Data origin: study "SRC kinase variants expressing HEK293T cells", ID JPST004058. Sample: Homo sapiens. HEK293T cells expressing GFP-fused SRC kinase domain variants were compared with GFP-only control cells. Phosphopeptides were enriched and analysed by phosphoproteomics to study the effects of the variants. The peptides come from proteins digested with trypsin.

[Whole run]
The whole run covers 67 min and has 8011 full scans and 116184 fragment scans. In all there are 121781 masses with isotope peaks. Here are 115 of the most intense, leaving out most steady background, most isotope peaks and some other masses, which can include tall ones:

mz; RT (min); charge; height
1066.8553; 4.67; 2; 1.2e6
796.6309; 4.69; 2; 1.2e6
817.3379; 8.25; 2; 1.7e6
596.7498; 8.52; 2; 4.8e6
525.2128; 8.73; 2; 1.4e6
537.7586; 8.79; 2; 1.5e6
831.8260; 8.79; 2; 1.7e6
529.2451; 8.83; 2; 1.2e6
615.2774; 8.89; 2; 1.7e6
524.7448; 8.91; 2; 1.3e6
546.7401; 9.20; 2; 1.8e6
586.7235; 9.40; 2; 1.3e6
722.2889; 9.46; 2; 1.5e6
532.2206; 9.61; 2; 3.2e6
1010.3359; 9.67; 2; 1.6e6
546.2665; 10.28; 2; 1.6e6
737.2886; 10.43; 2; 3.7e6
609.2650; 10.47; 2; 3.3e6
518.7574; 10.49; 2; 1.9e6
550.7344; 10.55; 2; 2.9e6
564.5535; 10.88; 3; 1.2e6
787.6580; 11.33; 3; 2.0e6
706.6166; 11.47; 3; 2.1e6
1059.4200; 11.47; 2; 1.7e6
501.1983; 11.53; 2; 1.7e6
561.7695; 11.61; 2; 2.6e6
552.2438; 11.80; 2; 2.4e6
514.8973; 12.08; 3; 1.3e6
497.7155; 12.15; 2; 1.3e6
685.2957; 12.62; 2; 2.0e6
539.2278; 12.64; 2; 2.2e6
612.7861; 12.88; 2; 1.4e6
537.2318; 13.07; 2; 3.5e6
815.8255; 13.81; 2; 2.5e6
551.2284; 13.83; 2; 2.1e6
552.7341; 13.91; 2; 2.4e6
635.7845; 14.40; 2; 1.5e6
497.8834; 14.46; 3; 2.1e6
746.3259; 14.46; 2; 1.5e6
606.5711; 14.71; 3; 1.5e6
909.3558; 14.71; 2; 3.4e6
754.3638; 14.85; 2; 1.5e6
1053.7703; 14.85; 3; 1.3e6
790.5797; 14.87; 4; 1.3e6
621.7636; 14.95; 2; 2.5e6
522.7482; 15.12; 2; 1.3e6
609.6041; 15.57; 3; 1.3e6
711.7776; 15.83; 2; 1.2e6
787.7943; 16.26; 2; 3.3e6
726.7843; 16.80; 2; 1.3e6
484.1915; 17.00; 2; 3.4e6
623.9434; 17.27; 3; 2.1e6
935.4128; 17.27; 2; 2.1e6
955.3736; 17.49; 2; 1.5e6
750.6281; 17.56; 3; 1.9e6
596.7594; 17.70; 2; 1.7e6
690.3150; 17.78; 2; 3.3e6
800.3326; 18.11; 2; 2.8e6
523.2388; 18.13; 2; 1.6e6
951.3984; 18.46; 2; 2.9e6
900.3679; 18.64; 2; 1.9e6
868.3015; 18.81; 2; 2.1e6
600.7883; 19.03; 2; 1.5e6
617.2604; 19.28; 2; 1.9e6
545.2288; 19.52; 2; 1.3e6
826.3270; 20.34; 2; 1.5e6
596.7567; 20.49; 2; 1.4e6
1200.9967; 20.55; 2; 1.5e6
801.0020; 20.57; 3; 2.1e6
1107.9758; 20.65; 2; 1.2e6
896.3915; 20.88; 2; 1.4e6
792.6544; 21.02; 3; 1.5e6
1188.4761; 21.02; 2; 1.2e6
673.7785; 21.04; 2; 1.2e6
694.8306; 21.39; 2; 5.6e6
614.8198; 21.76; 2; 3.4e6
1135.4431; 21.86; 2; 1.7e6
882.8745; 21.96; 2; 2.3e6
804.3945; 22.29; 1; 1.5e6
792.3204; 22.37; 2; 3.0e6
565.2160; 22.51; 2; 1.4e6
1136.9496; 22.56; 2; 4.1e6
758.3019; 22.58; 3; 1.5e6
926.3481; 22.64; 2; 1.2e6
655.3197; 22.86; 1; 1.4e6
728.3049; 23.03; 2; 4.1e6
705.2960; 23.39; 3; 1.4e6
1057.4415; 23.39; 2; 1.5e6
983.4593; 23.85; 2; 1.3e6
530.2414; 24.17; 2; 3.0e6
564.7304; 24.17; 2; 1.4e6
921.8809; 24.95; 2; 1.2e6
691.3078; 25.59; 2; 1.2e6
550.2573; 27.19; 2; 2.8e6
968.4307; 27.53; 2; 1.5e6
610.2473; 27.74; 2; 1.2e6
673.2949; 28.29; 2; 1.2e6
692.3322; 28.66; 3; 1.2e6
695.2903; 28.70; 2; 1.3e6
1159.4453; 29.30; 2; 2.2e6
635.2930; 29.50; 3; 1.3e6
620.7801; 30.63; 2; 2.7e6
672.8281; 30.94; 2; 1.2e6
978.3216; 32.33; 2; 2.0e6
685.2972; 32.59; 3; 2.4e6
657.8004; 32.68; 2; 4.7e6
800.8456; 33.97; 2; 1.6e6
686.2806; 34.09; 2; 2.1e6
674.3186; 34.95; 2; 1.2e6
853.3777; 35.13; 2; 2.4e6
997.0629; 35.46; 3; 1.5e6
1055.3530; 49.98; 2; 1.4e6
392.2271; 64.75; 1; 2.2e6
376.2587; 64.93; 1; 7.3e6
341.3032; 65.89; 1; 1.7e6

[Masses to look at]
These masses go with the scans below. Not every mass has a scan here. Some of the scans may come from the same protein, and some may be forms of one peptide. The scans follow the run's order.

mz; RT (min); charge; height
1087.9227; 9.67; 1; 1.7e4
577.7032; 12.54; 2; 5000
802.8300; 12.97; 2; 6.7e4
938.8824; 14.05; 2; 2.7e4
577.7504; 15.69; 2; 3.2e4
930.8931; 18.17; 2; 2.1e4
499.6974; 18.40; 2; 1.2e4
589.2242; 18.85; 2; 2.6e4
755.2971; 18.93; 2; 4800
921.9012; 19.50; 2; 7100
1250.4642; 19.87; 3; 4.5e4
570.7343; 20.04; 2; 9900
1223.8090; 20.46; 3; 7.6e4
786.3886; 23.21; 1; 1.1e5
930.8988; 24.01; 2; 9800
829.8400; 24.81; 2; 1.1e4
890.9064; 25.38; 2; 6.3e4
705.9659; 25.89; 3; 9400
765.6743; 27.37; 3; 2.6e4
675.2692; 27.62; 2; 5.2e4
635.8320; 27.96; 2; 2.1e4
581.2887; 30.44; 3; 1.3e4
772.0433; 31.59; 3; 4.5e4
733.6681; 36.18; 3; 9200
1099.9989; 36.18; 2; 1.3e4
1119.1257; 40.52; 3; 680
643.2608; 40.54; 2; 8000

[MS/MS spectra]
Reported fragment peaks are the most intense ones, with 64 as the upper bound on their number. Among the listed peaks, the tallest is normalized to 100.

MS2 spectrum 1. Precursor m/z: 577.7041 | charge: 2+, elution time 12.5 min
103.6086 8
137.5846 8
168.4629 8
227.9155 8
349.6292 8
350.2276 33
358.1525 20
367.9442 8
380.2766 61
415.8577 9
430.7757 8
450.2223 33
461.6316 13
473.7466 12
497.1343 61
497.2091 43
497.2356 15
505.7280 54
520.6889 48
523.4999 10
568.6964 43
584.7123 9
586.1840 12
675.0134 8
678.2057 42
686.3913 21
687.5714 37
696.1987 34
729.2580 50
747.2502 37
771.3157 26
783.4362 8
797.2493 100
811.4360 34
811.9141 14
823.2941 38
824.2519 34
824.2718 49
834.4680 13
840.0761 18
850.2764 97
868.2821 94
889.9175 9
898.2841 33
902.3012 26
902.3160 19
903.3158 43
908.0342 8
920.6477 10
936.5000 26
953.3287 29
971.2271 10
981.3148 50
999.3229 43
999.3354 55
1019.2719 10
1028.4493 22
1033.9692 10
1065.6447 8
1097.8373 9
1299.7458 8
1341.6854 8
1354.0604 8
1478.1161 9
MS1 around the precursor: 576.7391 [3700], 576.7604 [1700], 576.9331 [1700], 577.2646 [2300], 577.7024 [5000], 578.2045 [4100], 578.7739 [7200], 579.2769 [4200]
Assignment: DHY[+79.9663]EATAMH
Match probability: 98%
Alternative assignments: none in contention
Fragment ions:
y3+	358.15
precursor-H2O++	568.70
b5+	696.20
b6+	797.25
b7-H2O+	850.28
b7+	868.28
b8-H2O+	981.31
b8+	999.32

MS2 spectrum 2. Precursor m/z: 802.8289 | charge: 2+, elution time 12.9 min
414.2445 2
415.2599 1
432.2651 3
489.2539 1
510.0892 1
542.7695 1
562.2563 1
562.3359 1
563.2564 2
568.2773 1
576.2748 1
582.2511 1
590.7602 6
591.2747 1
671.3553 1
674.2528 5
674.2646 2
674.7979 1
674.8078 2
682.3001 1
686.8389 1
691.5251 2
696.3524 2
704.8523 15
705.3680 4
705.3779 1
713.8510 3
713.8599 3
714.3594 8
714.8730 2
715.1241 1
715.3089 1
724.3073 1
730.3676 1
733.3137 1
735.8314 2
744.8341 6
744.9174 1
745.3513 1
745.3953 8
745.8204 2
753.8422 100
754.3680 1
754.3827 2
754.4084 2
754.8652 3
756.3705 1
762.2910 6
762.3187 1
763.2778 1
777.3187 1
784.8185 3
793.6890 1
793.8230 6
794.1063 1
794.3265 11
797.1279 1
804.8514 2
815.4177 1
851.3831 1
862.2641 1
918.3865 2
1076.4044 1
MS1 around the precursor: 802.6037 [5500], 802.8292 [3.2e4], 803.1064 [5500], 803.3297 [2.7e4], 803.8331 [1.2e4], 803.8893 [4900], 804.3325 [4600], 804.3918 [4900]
Assignment: ASVS[+79.9663]GPNS[+79.9663]PSETRR
Match probability: 85%
Alternative assignments: none in contention
Fragment ions:
y3+	432.27
y9++	562.26
y10-NH3++	582.25
y10++	590.76
y11++	674.25
y12-H3PO4++	674.81
y6+	745.40
precursor-H3PO4++	753.84
b8-H3PO4+	762.29
precursor-H2O++	793.82
precursor-NH3++	794.33

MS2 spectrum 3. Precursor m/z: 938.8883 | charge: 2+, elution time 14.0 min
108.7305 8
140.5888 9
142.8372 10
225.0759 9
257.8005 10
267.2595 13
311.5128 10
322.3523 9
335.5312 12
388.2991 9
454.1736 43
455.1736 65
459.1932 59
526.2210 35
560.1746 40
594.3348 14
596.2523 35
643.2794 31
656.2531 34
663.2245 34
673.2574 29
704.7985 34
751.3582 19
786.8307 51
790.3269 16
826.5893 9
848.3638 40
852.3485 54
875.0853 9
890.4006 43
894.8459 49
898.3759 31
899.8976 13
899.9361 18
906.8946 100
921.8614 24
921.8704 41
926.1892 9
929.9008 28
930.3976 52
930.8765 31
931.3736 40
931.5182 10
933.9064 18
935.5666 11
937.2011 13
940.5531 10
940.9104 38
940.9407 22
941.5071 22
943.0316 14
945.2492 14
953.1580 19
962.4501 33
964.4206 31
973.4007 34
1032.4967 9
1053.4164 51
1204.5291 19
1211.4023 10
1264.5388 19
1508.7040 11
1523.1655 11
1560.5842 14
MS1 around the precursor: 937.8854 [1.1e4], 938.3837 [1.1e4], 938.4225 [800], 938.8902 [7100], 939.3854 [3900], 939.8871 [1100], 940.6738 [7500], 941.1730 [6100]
Assignment: STQY[+79.9663]LNQHQTAAM[+15.9949]C[+57.0215]K
Match probability: 80%
Alternative assignments: S[+79.9663]TQYLNQHQTAAM[+15.9949]C[+57.0215]K (confidence 10%)
Fragment ions for the first candidate:
y3+	454.17
b4+	560.17
y5+	596.25
b5+	673.26
precursor-CH4SO++	906.89
y10+	1204.53

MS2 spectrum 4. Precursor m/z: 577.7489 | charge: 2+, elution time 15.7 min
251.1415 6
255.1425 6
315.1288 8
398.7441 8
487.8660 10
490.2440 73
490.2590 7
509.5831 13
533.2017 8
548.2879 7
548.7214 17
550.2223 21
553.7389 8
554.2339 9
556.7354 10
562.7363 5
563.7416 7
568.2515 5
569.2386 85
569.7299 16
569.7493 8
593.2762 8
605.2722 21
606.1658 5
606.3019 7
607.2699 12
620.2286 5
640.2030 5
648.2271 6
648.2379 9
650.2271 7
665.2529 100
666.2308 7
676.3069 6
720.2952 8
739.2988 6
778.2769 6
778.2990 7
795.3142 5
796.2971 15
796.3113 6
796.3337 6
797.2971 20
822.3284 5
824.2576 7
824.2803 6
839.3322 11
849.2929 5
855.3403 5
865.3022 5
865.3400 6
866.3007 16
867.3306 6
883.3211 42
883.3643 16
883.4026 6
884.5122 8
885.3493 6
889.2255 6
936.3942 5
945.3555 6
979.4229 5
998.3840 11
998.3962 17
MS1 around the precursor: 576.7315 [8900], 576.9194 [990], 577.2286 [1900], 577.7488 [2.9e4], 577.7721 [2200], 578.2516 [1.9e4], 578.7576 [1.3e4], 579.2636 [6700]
Assignment: RDYDDMSPR
Match probability: 99%
Alternative assignments: none in contention
Fragment ions:
y2-NH3+	255.14
y4+	490.24
b4-NH3+	533.20
b4+	550.22
precursor-NH3++	569.24
y5+	605.27
b5-NH3+	648.23
b5+	665.25
y6+	720.30
b6-H2O+	778.28
b6+	796.30
b7-H2O+	865.30
y7-H2O+	865.34
b7-NH3+	866.30
b7+	883.32
y7+	883.36
y8+	998.38

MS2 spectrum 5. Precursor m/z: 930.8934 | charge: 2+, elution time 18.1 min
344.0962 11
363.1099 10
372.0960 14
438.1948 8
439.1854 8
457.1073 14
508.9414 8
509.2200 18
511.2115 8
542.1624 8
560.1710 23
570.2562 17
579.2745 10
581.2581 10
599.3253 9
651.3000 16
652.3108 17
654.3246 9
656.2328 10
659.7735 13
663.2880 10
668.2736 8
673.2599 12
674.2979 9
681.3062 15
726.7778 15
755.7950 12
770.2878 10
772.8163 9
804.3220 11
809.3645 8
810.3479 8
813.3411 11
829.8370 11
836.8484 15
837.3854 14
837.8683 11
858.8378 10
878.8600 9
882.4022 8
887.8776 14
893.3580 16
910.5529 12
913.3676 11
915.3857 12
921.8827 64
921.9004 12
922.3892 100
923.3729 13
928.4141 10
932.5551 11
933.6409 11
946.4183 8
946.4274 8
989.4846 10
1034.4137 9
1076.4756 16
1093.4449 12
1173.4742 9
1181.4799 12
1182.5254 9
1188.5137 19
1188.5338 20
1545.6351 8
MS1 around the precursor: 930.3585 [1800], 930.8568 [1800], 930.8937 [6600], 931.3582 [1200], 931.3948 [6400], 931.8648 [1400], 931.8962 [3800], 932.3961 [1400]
Assignment: STQY[+79.9663]LNQHQTAAMC[+57.0215]K
Match probability: 99%
Alternative assignments: none in contention
Fragment ions:
internal-QY[+79.9663]	372.10
y4+	509.22
b4-H2O+	542.16
b4+	560.17
y11++	651.30
b5-NH3+	656.23
y6-H2O+	663.29
b11-NH3++	668.27
b5+	673.26
y6+	681.31
b6-NH3+	770.29
y12++	772.82
y7+	809.36
y13++	836.85
y14-NH3++	878.86
precursor-H2O++	921.88
precursor-NH3++	922.39
y8-H2O+	928.41
y8+	946.43
b8-H2O+	1034.41
y10+	1188.53

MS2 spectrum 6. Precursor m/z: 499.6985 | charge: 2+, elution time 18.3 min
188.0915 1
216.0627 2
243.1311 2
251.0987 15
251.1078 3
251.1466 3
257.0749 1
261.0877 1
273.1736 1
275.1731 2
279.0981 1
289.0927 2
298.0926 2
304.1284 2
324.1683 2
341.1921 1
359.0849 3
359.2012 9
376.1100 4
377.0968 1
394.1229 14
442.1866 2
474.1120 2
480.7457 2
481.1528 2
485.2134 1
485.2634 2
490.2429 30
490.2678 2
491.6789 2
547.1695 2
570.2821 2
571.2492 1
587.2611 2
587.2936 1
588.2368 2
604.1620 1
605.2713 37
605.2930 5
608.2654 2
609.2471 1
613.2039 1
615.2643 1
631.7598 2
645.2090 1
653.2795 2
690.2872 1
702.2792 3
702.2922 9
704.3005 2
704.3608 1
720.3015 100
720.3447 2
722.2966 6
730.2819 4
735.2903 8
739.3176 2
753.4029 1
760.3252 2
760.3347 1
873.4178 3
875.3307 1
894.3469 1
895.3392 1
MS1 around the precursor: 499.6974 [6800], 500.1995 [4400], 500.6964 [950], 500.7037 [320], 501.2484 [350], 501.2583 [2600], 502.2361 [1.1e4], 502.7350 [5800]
Relative to scan 4, the neutral mass is about 156.10 Da lighter. The peaks in common include that scan's y4+, y5+ and y6+. Moved by the same mass: that scan's b4+ to 394.12 (b3+ here).
Assignment: DYDDMSPR
Match probability: 99%
Alternative assignments: none in contention
Fragment ions:
a2+	251.10
b2-H2O+	261.09
b2+	279.10
y3-H2O+	341.19
y3+	359.20
b3-H2O+	376.11
b3+	394.12
y7++	442.19
y4+	490.24
y5-H2O+	587.26
y5-NH3+	588.24
y5+	605.27
y6-H2O+	702.29
y6+	720.30

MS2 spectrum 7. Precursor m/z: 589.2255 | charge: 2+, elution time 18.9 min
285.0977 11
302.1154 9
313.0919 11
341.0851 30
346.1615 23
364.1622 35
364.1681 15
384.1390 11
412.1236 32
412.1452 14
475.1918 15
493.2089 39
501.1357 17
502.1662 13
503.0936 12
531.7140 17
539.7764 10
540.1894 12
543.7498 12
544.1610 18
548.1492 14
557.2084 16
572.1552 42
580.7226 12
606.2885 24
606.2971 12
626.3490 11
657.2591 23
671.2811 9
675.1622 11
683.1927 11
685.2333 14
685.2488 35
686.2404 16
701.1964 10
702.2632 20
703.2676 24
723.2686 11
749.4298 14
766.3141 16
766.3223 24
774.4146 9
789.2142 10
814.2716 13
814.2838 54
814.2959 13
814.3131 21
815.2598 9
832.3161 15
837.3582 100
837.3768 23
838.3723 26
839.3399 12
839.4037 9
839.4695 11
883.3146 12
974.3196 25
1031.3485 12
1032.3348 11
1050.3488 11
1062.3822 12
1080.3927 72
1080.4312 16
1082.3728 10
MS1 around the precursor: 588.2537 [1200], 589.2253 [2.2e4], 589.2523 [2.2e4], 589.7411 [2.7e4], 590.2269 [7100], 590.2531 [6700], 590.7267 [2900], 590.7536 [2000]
Assignment: PY[+79.9663]AC[+57.0215]LEC[+57.0215]GK
Match probability: 90%
Alternative assignments: none in contention
Fragment ions:
a2+	313.09
b2+	341.09
y3+	364.16
a3+	384.14
b3+	412.12
y4-H2O+	475.19
y4+	493.21
a4+	544.16
b4+	572.16
precursor-NH3++	580.72
y5+	606.29
b5+	685.25
y6+	766.32
b6+	814.28
y7+	837.36
b7+	974.32
b8+	1031.35
y8-H2O+	1062.38
y8+	1080.39

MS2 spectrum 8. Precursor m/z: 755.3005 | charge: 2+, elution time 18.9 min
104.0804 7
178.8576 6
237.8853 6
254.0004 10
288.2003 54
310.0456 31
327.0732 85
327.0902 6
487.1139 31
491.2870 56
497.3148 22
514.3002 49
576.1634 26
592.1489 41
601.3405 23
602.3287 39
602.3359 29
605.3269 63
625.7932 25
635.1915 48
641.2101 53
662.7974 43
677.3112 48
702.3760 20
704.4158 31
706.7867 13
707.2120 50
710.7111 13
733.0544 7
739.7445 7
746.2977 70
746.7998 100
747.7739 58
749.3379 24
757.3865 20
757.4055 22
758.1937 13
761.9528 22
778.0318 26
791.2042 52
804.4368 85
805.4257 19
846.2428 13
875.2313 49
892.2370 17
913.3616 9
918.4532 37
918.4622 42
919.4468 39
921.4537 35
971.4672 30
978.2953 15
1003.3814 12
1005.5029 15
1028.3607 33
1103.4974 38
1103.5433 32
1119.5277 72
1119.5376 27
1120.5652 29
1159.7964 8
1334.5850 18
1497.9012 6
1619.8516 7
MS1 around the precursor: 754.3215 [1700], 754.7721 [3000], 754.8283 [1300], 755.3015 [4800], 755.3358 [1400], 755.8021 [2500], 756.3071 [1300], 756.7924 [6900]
Assignment: Y[+79.9663]M[+15.9949]NSDTTSPELR
Match probability: 99%
Alternative assignments: none in contention
Fragment ions:
y2+	288.20
b2-CH4SO+	327.07
b3-H2O+	487.11
y4+	514.30
b4+	592.15
y5+	601.34
y6+	702.38
precursor-H2O++	746.30
precursor-NH3++	746.80
b6-NH3+	791.20
b7-NH3+	892.24
y8+	918.45
b8-H2O+	978.30
y9+	1005.50
y10+	1119.53

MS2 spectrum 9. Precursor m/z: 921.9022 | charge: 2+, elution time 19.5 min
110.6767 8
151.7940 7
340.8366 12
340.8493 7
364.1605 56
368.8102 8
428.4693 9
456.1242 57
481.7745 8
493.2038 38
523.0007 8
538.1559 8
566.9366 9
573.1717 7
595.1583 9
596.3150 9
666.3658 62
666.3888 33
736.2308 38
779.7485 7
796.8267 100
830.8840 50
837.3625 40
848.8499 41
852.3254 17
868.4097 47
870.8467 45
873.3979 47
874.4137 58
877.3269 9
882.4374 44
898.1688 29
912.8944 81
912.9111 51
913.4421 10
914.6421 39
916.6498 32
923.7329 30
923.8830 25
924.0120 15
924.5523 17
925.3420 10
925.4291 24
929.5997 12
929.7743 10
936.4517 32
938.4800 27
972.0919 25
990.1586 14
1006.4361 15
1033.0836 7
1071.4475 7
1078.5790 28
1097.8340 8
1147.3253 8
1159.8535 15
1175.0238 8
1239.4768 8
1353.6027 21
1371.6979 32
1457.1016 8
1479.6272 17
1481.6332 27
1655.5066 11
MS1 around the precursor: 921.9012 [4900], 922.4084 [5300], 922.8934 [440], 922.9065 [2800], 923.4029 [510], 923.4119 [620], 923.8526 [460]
Assignment: no reliable match

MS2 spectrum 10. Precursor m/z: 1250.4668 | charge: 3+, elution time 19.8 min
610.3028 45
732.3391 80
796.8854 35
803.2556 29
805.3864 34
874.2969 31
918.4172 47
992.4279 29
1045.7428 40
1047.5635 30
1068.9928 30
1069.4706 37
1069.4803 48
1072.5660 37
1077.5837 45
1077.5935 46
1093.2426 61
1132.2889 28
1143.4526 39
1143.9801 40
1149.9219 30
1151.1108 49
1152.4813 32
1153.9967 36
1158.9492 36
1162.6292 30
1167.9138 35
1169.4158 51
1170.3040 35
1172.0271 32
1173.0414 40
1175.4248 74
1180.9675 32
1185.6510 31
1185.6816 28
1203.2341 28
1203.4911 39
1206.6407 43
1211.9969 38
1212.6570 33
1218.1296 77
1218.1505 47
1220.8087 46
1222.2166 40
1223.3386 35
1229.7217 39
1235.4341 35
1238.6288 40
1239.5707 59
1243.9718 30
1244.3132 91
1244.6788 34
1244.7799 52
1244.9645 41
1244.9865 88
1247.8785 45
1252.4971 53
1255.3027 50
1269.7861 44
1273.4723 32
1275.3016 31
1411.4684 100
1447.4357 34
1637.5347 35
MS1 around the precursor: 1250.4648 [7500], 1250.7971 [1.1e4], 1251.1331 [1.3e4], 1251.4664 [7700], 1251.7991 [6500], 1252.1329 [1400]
Assignment: NSC[+57.0215]QDS[+79.9663]EADEETS[+79.9663]PGFDEQEDGSSSQTANKPSR
Match probability: 40%
Alternative assignments: NS[+79.9663]C[+57.0215]QDSEADEETS[+79.9663]PGFDEQEDGSSSQTANKPSR (confidence 35%)
Fragment ions for the first candidate:
y12++	610.30
y14++	732.34
b7-H3PO4+	803.26
b8-H3PO4+	874.30
y17++	918.42
y20++	1068.99
y21-H2O++	1143.45
y21-NH3++	1143.98
y21++	1152.48
y22-H3PO4++	1154.00
precursor-NH3+++	1244.78

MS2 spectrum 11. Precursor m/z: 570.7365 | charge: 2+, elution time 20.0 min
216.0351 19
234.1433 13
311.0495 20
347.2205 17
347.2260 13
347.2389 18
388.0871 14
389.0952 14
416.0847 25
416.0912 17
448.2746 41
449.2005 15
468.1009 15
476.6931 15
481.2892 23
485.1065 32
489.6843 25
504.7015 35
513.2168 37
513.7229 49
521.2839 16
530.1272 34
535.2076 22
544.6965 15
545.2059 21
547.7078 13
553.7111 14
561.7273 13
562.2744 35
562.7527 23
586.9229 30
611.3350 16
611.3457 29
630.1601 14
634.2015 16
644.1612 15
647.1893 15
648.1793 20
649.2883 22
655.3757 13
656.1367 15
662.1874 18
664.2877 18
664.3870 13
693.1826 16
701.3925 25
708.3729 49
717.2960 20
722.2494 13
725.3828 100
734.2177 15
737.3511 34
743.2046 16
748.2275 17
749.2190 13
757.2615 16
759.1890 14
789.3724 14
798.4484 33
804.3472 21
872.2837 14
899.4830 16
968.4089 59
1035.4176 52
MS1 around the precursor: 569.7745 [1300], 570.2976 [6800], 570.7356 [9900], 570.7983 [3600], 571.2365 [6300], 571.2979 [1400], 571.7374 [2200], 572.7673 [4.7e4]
Assignment: DGY[+79.9663]NYTLSK
Match probability: 99%
Alternative assignments: none in contention
Fragment ions:
y2+	234.14
y3+	347.23
a3+	388.09
b3+	416.08
y4+	448.27
y8-NH3++	504.70
y8++	513.22
b4+	530.13
precursor-H2O++	561.73
y5+	611.34
b5+	693.18
y6+	725.38
y7+	968.41

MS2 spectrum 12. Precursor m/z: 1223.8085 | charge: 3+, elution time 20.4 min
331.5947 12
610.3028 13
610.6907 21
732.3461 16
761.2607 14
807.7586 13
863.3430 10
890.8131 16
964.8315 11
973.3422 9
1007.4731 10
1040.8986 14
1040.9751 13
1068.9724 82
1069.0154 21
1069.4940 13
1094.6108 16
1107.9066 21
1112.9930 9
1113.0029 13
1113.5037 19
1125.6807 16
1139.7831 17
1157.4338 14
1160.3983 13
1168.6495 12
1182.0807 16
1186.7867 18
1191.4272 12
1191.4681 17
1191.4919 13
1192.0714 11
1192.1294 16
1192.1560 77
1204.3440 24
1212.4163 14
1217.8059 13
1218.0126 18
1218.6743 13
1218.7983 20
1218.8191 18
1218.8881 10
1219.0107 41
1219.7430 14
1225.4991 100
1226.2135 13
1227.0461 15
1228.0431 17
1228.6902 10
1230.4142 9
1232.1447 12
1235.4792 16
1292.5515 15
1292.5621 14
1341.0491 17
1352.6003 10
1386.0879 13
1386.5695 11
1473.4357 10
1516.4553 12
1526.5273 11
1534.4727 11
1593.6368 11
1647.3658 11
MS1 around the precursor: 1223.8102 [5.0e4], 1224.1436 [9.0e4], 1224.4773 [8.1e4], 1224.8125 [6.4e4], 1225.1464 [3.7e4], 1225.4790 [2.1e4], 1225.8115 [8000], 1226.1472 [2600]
Assignment: NSC[+57.0215]QDSEADEETS[+79.9663]PGFDEQEDGSSSQTANKPSR
Match probability: 25%
Alternative assignments: NSC[+57.0215]QDS[+79.9663]EADEETSPGFDEQEDGSSSQTANKPSR (confidence 15%); NS[+79.9663]C[+57.0215]QDSEADEETSPGFDEQEDGSSSQTANKPSR (confidence 10%)
Fragment ions for the first candidate:
y12++	610.30
y14++	732.35
y20++	1068.97
precursor-H2O+++	1217.81
b13-NH3+	1516.46

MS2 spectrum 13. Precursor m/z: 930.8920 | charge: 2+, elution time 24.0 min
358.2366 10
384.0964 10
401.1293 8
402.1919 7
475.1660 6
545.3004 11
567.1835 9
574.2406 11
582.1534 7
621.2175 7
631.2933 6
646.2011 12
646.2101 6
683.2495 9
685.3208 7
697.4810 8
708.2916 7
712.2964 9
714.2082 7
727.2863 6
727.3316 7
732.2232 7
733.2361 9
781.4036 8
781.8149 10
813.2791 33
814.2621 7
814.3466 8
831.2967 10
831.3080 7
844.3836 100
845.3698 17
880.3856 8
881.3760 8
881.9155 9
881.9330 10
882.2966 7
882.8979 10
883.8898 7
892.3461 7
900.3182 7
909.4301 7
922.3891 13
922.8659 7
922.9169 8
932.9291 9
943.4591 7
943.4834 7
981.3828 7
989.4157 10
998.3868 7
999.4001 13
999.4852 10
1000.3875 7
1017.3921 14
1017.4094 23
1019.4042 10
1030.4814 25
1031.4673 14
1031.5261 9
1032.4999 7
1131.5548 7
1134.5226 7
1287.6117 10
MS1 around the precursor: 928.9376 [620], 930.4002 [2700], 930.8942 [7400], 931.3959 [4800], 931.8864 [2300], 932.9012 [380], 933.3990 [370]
Assignment: TDY[+79.9663]NASVSVPDSSGPER
Match probability: 90%
Alternative assignments: none in contention
Fragment ions:
b6-H2O+	714.21
b6+	732.22
b7-H2O+	813.28
b7-NH3+	814.26
y15-NH3++	814.35
b7+	831.30
y8+	844.38
b8-H2O+	900.32
precursor-NH3++	922.39
y9+	943.46
b9-H2O+	999.40
b9+	1017.39
y10+	1030.48
y13+	1287.61

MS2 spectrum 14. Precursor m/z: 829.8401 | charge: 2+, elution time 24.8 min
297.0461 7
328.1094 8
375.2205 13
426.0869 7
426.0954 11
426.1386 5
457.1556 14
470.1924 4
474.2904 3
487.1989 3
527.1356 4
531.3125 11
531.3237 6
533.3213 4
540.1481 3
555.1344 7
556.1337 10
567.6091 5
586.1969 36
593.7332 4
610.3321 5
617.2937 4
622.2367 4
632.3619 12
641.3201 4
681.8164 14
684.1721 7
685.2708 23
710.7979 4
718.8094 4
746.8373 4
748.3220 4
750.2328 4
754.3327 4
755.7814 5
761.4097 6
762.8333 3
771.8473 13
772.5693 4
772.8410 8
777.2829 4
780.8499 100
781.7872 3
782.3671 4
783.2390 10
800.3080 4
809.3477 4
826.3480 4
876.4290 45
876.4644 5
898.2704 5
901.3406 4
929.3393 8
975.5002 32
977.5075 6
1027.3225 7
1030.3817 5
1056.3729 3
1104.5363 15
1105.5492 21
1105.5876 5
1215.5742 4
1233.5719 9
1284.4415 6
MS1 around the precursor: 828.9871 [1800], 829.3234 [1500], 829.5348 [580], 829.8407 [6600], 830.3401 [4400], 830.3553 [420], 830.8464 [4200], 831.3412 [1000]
Assignment: none found

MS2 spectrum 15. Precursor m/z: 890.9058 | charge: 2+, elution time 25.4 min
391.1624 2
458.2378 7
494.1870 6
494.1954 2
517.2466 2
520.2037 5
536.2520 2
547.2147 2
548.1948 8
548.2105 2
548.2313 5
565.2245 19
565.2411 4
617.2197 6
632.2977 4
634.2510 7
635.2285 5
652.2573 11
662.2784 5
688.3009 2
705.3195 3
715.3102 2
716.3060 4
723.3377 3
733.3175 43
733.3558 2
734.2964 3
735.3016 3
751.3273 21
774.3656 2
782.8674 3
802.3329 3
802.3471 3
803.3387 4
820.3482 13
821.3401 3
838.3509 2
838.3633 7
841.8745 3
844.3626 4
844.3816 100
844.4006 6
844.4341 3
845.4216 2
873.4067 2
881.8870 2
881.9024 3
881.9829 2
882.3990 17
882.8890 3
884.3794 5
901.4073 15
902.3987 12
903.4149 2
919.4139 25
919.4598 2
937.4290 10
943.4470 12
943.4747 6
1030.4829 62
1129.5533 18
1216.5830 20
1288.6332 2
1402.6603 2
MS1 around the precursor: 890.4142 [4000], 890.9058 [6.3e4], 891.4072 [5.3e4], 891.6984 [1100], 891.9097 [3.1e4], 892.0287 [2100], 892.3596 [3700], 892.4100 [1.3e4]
Compared with scan 13, the neutral mass is about 79.97 Da lighter. Recurring here: that scan's y8+, y9+ and y10+. Moved by the same mass: scan 13's b6+ to 652.26, b7+ to 751.33, b9+ to 937.43.
Assignment: TDYNASVSVPDSSGPER
Match probability: 99%
Alternative assignments: none in contention
Fragment ions:
y4+	458.24
b4+	494.19
b5-H2O+	547.21
b5-NH3+	548.19
b5+	565.22
y6+	632.30
b6-H2O+	634.25
b6-NH3+	635.23
b6+	652.26
a7+	723.34
b7-H2O+	733.32
b7-NH3+	734.30
b7+	751.33
y15-NH3++	774.37
y15++	782.87
b8-H2O+	820.35
b8-NH3+	821.34
b8+	838.36
y8+	844.38
precursor-H2O++	881.90
precursor-NH3++	882.40
b9-H2O+	919.41
b9+	937.43
y9+	943.45
y10+	1030.48
y11+	1129.55
y12+	1216.58

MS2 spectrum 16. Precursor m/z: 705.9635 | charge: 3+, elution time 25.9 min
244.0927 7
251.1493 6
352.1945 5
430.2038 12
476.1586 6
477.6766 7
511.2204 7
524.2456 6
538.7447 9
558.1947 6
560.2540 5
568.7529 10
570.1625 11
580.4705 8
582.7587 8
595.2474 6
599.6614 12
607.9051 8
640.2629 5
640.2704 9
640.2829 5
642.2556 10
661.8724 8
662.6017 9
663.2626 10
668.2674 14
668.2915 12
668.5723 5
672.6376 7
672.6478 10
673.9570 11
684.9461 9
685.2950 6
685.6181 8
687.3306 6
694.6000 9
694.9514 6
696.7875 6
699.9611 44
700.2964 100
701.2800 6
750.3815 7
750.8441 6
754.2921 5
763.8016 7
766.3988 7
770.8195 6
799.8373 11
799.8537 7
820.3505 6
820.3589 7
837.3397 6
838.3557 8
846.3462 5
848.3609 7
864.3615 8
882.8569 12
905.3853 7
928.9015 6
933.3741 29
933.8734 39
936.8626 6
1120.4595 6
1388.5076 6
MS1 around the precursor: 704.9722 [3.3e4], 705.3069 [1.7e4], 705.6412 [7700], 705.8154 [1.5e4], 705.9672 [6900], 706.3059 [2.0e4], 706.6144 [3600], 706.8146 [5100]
Assignment: IHTGDRPY[+79.9663]VC[+57.0215]PFDGC[+57.0215]NK
Match probability: 90%
Alternative assignments: none in contention
Fragment ions:
b2+	251.15
b3+	352.19
internal-TGDR	430.20
b5+	524.25
b9++	560.25
b10++	640.27
y16+++	668.27
precursor-H2O+++	699.96
precursor-NH3+++	700.30
y7+	837.34
b14++	848.36
y14++	882.86
y15++	933.37
y15++ isotope	933.87

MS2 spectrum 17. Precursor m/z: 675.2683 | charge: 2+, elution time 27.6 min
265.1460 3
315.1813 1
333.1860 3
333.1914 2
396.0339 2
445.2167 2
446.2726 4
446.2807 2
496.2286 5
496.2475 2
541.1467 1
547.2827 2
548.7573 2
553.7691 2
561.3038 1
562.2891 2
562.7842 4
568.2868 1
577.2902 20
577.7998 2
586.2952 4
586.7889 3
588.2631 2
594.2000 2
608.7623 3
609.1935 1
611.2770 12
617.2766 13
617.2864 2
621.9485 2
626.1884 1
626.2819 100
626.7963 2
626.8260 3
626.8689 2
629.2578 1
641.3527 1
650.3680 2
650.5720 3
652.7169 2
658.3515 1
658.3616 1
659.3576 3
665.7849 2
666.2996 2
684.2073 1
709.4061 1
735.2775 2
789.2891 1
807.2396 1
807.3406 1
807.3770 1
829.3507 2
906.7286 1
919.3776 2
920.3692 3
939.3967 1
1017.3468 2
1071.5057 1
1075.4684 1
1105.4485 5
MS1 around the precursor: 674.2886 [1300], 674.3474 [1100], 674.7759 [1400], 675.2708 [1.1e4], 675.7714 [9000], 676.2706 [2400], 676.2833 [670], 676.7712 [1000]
Assignment: S[+79.9663]SRGGS[+79.9663]PDLWK
Match probability: 75%
Alternative assignments: SS[+79.9663]RGGS[+79.9663]PDLWK (confidence 25%)
Fragment ions for the first candidate:
y2-H2O+	315.18
y2+	333.19
y3+	446.27
y4+	561.30
b6-H3PO4+	594.20
precursor-H3PO4++	626.28
y5+	658.35
y6-H2O+	807.34
b9-H3PO4+	919.38
y8+	939.40
b9+	1017.35
b10-H3PO4+	1105.45

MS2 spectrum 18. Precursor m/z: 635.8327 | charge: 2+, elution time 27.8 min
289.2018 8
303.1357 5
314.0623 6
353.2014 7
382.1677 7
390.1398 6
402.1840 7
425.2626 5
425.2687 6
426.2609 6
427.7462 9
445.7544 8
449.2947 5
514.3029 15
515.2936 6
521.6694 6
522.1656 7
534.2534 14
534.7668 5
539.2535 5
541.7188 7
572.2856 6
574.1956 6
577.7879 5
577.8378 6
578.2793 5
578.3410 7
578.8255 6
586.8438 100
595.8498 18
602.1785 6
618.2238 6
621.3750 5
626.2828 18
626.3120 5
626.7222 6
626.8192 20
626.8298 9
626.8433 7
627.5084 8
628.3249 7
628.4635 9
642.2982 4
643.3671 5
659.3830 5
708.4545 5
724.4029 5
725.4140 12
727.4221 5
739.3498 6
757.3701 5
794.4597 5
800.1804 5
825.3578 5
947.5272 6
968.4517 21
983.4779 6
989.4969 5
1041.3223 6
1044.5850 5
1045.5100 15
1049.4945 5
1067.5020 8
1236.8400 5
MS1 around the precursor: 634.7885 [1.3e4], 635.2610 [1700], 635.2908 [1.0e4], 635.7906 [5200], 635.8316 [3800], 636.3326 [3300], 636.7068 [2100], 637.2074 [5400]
Assignment: KPGPPLS[+79.9663]PEIR
Match probability: 99%
Alternative assignments: none in contention
Fragment ions:
y8-H3PO4++	445.75
y4+	514.30
precursor-H3PO4++	586.84
precursor-H2O++	626.83
b7-H3PO4+	659.38
b7-H2O+	739.35
b7+	757.37
y9-H3PO4+	947.53
b9+	983.48
y10-H3PO4+	1044.59
y9+	1045.51

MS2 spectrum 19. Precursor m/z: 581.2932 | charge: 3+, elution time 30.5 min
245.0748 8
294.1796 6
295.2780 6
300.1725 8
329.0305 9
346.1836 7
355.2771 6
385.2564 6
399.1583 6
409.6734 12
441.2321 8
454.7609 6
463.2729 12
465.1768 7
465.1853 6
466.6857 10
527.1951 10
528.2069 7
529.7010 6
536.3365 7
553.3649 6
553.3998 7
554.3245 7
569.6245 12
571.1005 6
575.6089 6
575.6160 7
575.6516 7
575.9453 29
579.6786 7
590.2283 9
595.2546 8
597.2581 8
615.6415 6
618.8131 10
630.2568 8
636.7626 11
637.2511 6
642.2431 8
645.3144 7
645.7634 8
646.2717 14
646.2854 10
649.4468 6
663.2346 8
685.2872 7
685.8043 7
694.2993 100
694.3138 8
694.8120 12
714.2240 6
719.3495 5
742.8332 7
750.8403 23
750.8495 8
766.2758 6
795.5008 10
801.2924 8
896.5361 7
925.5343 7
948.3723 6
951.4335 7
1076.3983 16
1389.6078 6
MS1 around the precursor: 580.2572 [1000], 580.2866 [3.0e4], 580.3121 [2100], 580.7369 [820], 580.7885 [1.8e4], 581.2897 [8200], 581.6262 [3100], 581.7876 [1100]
Assignment: KIIPTLEEYQHY[+79.9663]K
Match probability: 80%
Alternative assignments: KIIPTLEEY[+79.9663]QHYK (confidence 20%)
Fragment ions for the first candidate:
b3+	355.28
y5++	409.67
internal-PTLE	441.23
y6-H2O++	465.19
y3+	527.20
y7-H2O++	529.70
b5-NH3+	536.34
b5+	553.36
precursor-NH3+++	575.62
y8++	595.25
y9-H2O++	636.76
y9-NH3++	637.25
y9++	645.76
y10-H2O++	685.29
y10++	694.30
y11++	750.84
b7+	795.50
y5-NH3+	801.29
y7+	1076.40

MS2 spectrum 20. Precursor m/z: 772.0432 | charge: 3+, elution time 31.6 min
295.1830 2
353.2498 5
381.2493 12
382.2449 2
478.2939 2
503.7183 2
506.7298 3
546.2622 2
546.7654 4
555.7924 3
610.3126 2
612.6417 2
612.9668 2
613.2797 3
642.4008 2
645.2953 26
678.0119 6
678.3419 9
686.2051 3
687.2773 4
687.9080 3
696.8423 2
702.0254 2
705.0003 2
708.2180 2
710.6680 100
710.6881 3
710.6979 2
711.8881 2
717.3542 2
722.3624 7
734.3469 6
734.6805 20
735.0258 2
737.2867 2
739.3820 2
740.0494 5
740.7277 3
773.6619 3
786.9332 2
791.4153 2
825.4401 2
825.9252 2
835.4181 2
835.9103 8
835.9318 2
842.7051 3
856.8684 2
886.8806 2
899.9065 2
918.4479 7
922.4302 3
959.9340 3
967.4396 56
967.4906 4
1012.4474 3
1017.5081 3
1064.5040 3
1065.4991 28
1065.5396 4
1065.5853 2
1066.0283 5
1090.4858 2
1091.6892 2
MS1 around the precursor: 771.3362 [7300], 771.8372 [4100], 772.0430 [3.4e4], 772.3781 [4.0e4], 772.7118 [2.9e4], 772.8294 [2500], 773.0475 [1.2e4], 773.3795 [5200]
Assignment: LAPVPS[+79.9663]PEPQKPAPVS[+79.9663]PESVK
Match probability: 75%
Alternative assignments: LAPVPS[+79.9663]PEPQKPAPVSPES[+79.9663]VK (confidence 15%)
Fragment ions for the first candidate:
b4+	381.25
b5+	478.29
b6+	645.30
internal-PVPS[+79.9663]PE	687.28
b13++	696.84
y19+++	710.67
y13++	722.36
y20+++	734.35
precursor-H3PO4+++	739.38
y15++	835.42
y17-H3PO4++	918.45
y8+	922.43
y17++	967.44
y19++	1065.50

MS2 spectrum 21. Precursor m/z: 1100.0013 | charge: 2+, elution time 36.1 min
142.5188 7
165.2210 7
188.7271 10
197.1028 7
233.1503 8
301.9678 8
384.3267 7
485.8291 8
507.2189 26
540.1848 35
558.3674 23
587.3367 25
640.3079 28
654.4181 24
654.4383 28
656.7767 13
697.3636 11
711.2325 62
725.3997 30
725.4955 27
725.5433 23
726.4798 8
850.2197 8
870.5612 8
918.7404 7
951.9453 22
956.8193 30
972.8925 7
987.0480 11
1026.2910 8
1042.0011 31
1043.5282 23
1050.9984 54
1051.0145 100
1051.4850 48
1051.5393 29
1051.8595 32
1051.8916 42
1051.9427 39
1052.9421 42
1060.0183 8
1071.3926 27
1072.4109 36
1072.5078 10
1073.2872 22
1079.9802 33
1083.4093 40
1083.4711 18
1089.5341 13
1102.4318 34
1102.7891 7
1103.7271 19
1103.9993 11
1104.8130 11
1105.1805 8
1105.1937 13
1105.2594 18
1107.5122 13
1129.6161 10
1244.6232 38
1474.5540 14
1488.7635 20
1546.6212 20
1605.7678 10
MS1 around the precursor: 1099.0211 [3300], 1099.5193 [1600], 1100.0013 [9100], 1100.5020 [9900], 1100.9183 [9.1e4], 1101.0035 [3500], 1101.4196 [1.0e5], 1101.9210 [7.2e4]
Assignment: KAGS[+79.9663]DGDIMDSSTEAPPISIK
Match probability: 90%
Alternative assignments: none in contention
Fragment ions:
y6+	654.42
b7+	711.23
precursor-H3PO4++	1051.01
y11+	1129.62
y12+	1244.62
b14+	1474.55
y14+	1488.76

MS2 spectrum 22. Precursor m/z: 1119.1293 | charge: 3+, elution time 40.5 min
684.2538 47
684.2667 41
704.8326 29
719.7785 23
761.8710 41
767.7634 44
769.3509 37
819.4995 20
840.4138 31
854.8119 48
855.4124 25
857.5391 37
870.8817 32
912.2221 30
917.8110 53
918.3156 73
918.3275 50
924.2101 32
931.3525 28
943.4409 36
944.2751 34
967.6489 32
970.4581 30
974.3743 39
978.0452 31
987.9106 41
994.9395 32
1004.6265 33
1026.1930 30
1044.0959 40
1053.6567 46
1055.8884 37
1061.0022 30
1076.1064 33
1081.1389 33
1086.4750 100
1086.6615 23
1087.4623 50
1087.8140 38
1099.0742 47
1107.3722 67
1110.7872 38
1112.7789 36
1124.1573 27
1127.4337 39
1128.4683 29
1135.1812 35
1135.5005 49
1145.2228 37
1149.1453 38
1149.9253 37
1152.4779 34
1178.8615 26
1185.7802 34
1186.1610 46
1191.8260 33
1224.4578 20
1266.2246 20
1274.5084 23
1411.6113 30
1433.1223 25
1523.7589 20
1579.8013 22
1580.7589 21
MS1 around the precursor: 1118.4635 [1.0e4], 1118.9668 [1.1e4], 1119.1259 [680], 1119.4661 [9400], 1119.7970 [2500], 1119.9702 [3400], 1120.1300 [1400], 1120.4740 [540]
Assignment: DIDHETVVEEQIIGENSPPDY[+79.9663]SEY[+79.9663]MTGK
Match probability: 20%
Alternative assignments: DIDHET[+79.9663]VVEEQIIGENSPPDY[+79.9663]SEYMTGK (confidence 10%); DIDHETVVEEQIIGENS[+79.9663]PPDY[+79.9663]SEYMTGK (confidence 10%); DIDHETVVEEQIIGENS[+79.9663]PPDYS[+79.9663]EYMTGK (confidence 10%)
Fragment ions for the first candidate:
b12++	704.83
y12++	767.76
y15++	917.81
y15++ isotope	918.32
y16++	974.37
b18-NH3++	994.94
precursor-H3PO4+++	1086.48

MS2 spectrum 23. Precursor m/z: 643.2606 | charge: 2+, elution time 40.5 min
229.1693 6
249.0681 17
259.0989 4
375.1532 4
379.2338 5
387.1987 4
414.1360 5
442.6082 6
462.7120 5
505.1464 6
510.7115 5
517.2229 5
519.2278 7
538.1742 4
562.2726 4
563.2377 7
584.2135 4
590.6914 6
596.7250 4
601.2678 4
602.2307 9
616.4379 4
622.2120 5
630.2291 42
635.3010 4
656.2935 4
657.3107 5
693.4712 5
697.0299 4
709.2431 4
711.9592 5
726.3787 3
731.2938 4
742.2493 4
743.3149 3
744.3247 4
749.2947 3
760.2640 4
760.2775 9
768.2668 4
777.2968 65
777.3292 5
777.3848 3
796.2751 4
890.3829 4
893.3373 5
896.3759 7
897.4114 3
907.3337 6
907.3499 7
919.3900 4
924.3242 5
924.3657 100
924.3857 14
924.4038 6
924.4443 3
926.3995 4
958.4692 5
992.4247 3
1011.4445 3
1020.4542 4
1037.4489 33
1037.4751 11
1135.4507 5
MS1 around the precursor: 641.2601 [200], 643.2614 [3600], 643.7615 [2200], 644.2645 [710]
Assignment: KSGNY[+79.9663]FFLDD
Match probability: 99%
Alternative assignments: none in contention
Fragment ions:
b4+	387.20
internal-NY[+79.9663]F	505.15
b8-NH3++	510.71
b8++	519.23
internal-Y[+79.9663]FF	538.17
a5+	602.23
b5+	630.23
y5+	656.29
b6-NH3+	760.26
b6+	777.30
a7+	896.38
b7-NH3+	907.33
b7+	924.37
b8+	1037.45
b9-NH3+	1135.45

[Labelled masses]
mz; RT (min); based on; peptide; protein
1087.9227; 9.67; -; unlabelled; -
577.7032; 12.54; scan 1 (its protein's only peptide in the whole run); DHY[+79.9663]EATAMH; PSMD10 (rests on one peptide)
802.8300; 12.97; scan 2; ASVS[+79.9663]GPNS[+79.9663]PSETRR; MID1
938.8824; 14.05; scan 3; STQY[+79.9663]LNQHQTAAM[+15.9949]C[+57.0215]K (site uncertain); PARG
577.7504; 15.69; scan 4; RDYDDMSPR; HNRNPK
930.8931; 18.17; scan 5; STQY[+79.9663]LNQHQTAAMC[+57.0215]K; PARG
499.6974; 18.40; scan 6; DYDDMSPR; HNRNPK
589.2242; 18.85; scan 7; PY[+79.9663]AC[+57.0215]LEC[+57.0215]GK; -
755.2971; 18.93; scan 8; Y[+79.9663]M[+15.9949]NSDTTSPELR; SIN3A
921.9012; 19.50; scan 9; unlabelled; -
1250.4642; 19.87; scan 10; NSC[+57.0215]QDS[+79.9663]EADEETS[+79.9663]PGFDEQEDGSSSQTANKPSR (only a guess); PARG, if the peptide is right
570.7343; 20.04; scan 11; DGY[+79.9663]NYTLSK; S100A11
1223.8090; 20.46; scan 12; NSC[+57.0215]QDSEADEETS[+79.9663]PGFDEQEDGSSSQTANKPSR (only a guess); PARG, if the peptide is right
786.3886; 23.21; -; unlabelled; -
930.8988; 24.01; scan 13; TDY[+79.9663]NASVSVPDSSGPER; HNRNPK
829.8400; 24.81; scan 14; unlabelled; -
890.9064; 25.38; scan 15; TDYNASVSVPDSSGPER; HNRNPK
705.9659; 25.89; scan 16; IHTGDRPY[+79.9663]VC[+57.0215]PFDGC[+57.0215]NK; YY1
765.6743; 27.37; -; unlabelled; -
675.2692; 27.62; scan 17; S[+79.9663]SRGGS[+79.9663]PDLWK (site uncertain); CHAMP1
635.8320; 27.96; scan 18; KPGPPLS[+79.9663]PEIR; CHAMP1
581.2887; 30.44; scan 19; KIIPTLEEYQHY[+79.9663]K (site uncertain); a variant or close relative of HNRNPK
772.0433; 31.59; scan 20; LAPVPS[+79.9663]PEPQKPAPVS[+79.9663]PESVK (site uncertain); CHAMP1
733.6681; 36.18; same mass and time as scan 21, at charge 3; KAGS[+79.9663]DGDIMDSSTEAPPISIK; CARMIL2
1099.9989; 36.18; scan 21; KAGS[+79.9663]DGDIMDSSTEAPPISIK; CARMIL2
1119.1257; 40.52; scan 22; DIDHETVVEEQIIGENSPPDY[+79.9663]SEY[+79.9663]MTGK (only a guess); YY1, if the peptide is right
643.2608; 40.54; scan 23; KSGNY[+79.9663]FFLDD; ABCE1

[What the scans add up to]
- Scans 4, 6, 13, 15 and 19: 4 peptides of Heterogeneous nuclear ribonucleoprotein K (HNRNPK, P61978) or of its close relatives.
- Scans 17, 18 and 20: 3 peptides of Chromosome alignment-maintaining phosphoprotein 1 (CHAMP1, Q96JM3). These scans cover residues 199-219, 421-431 and 471-481 of its 812 residues.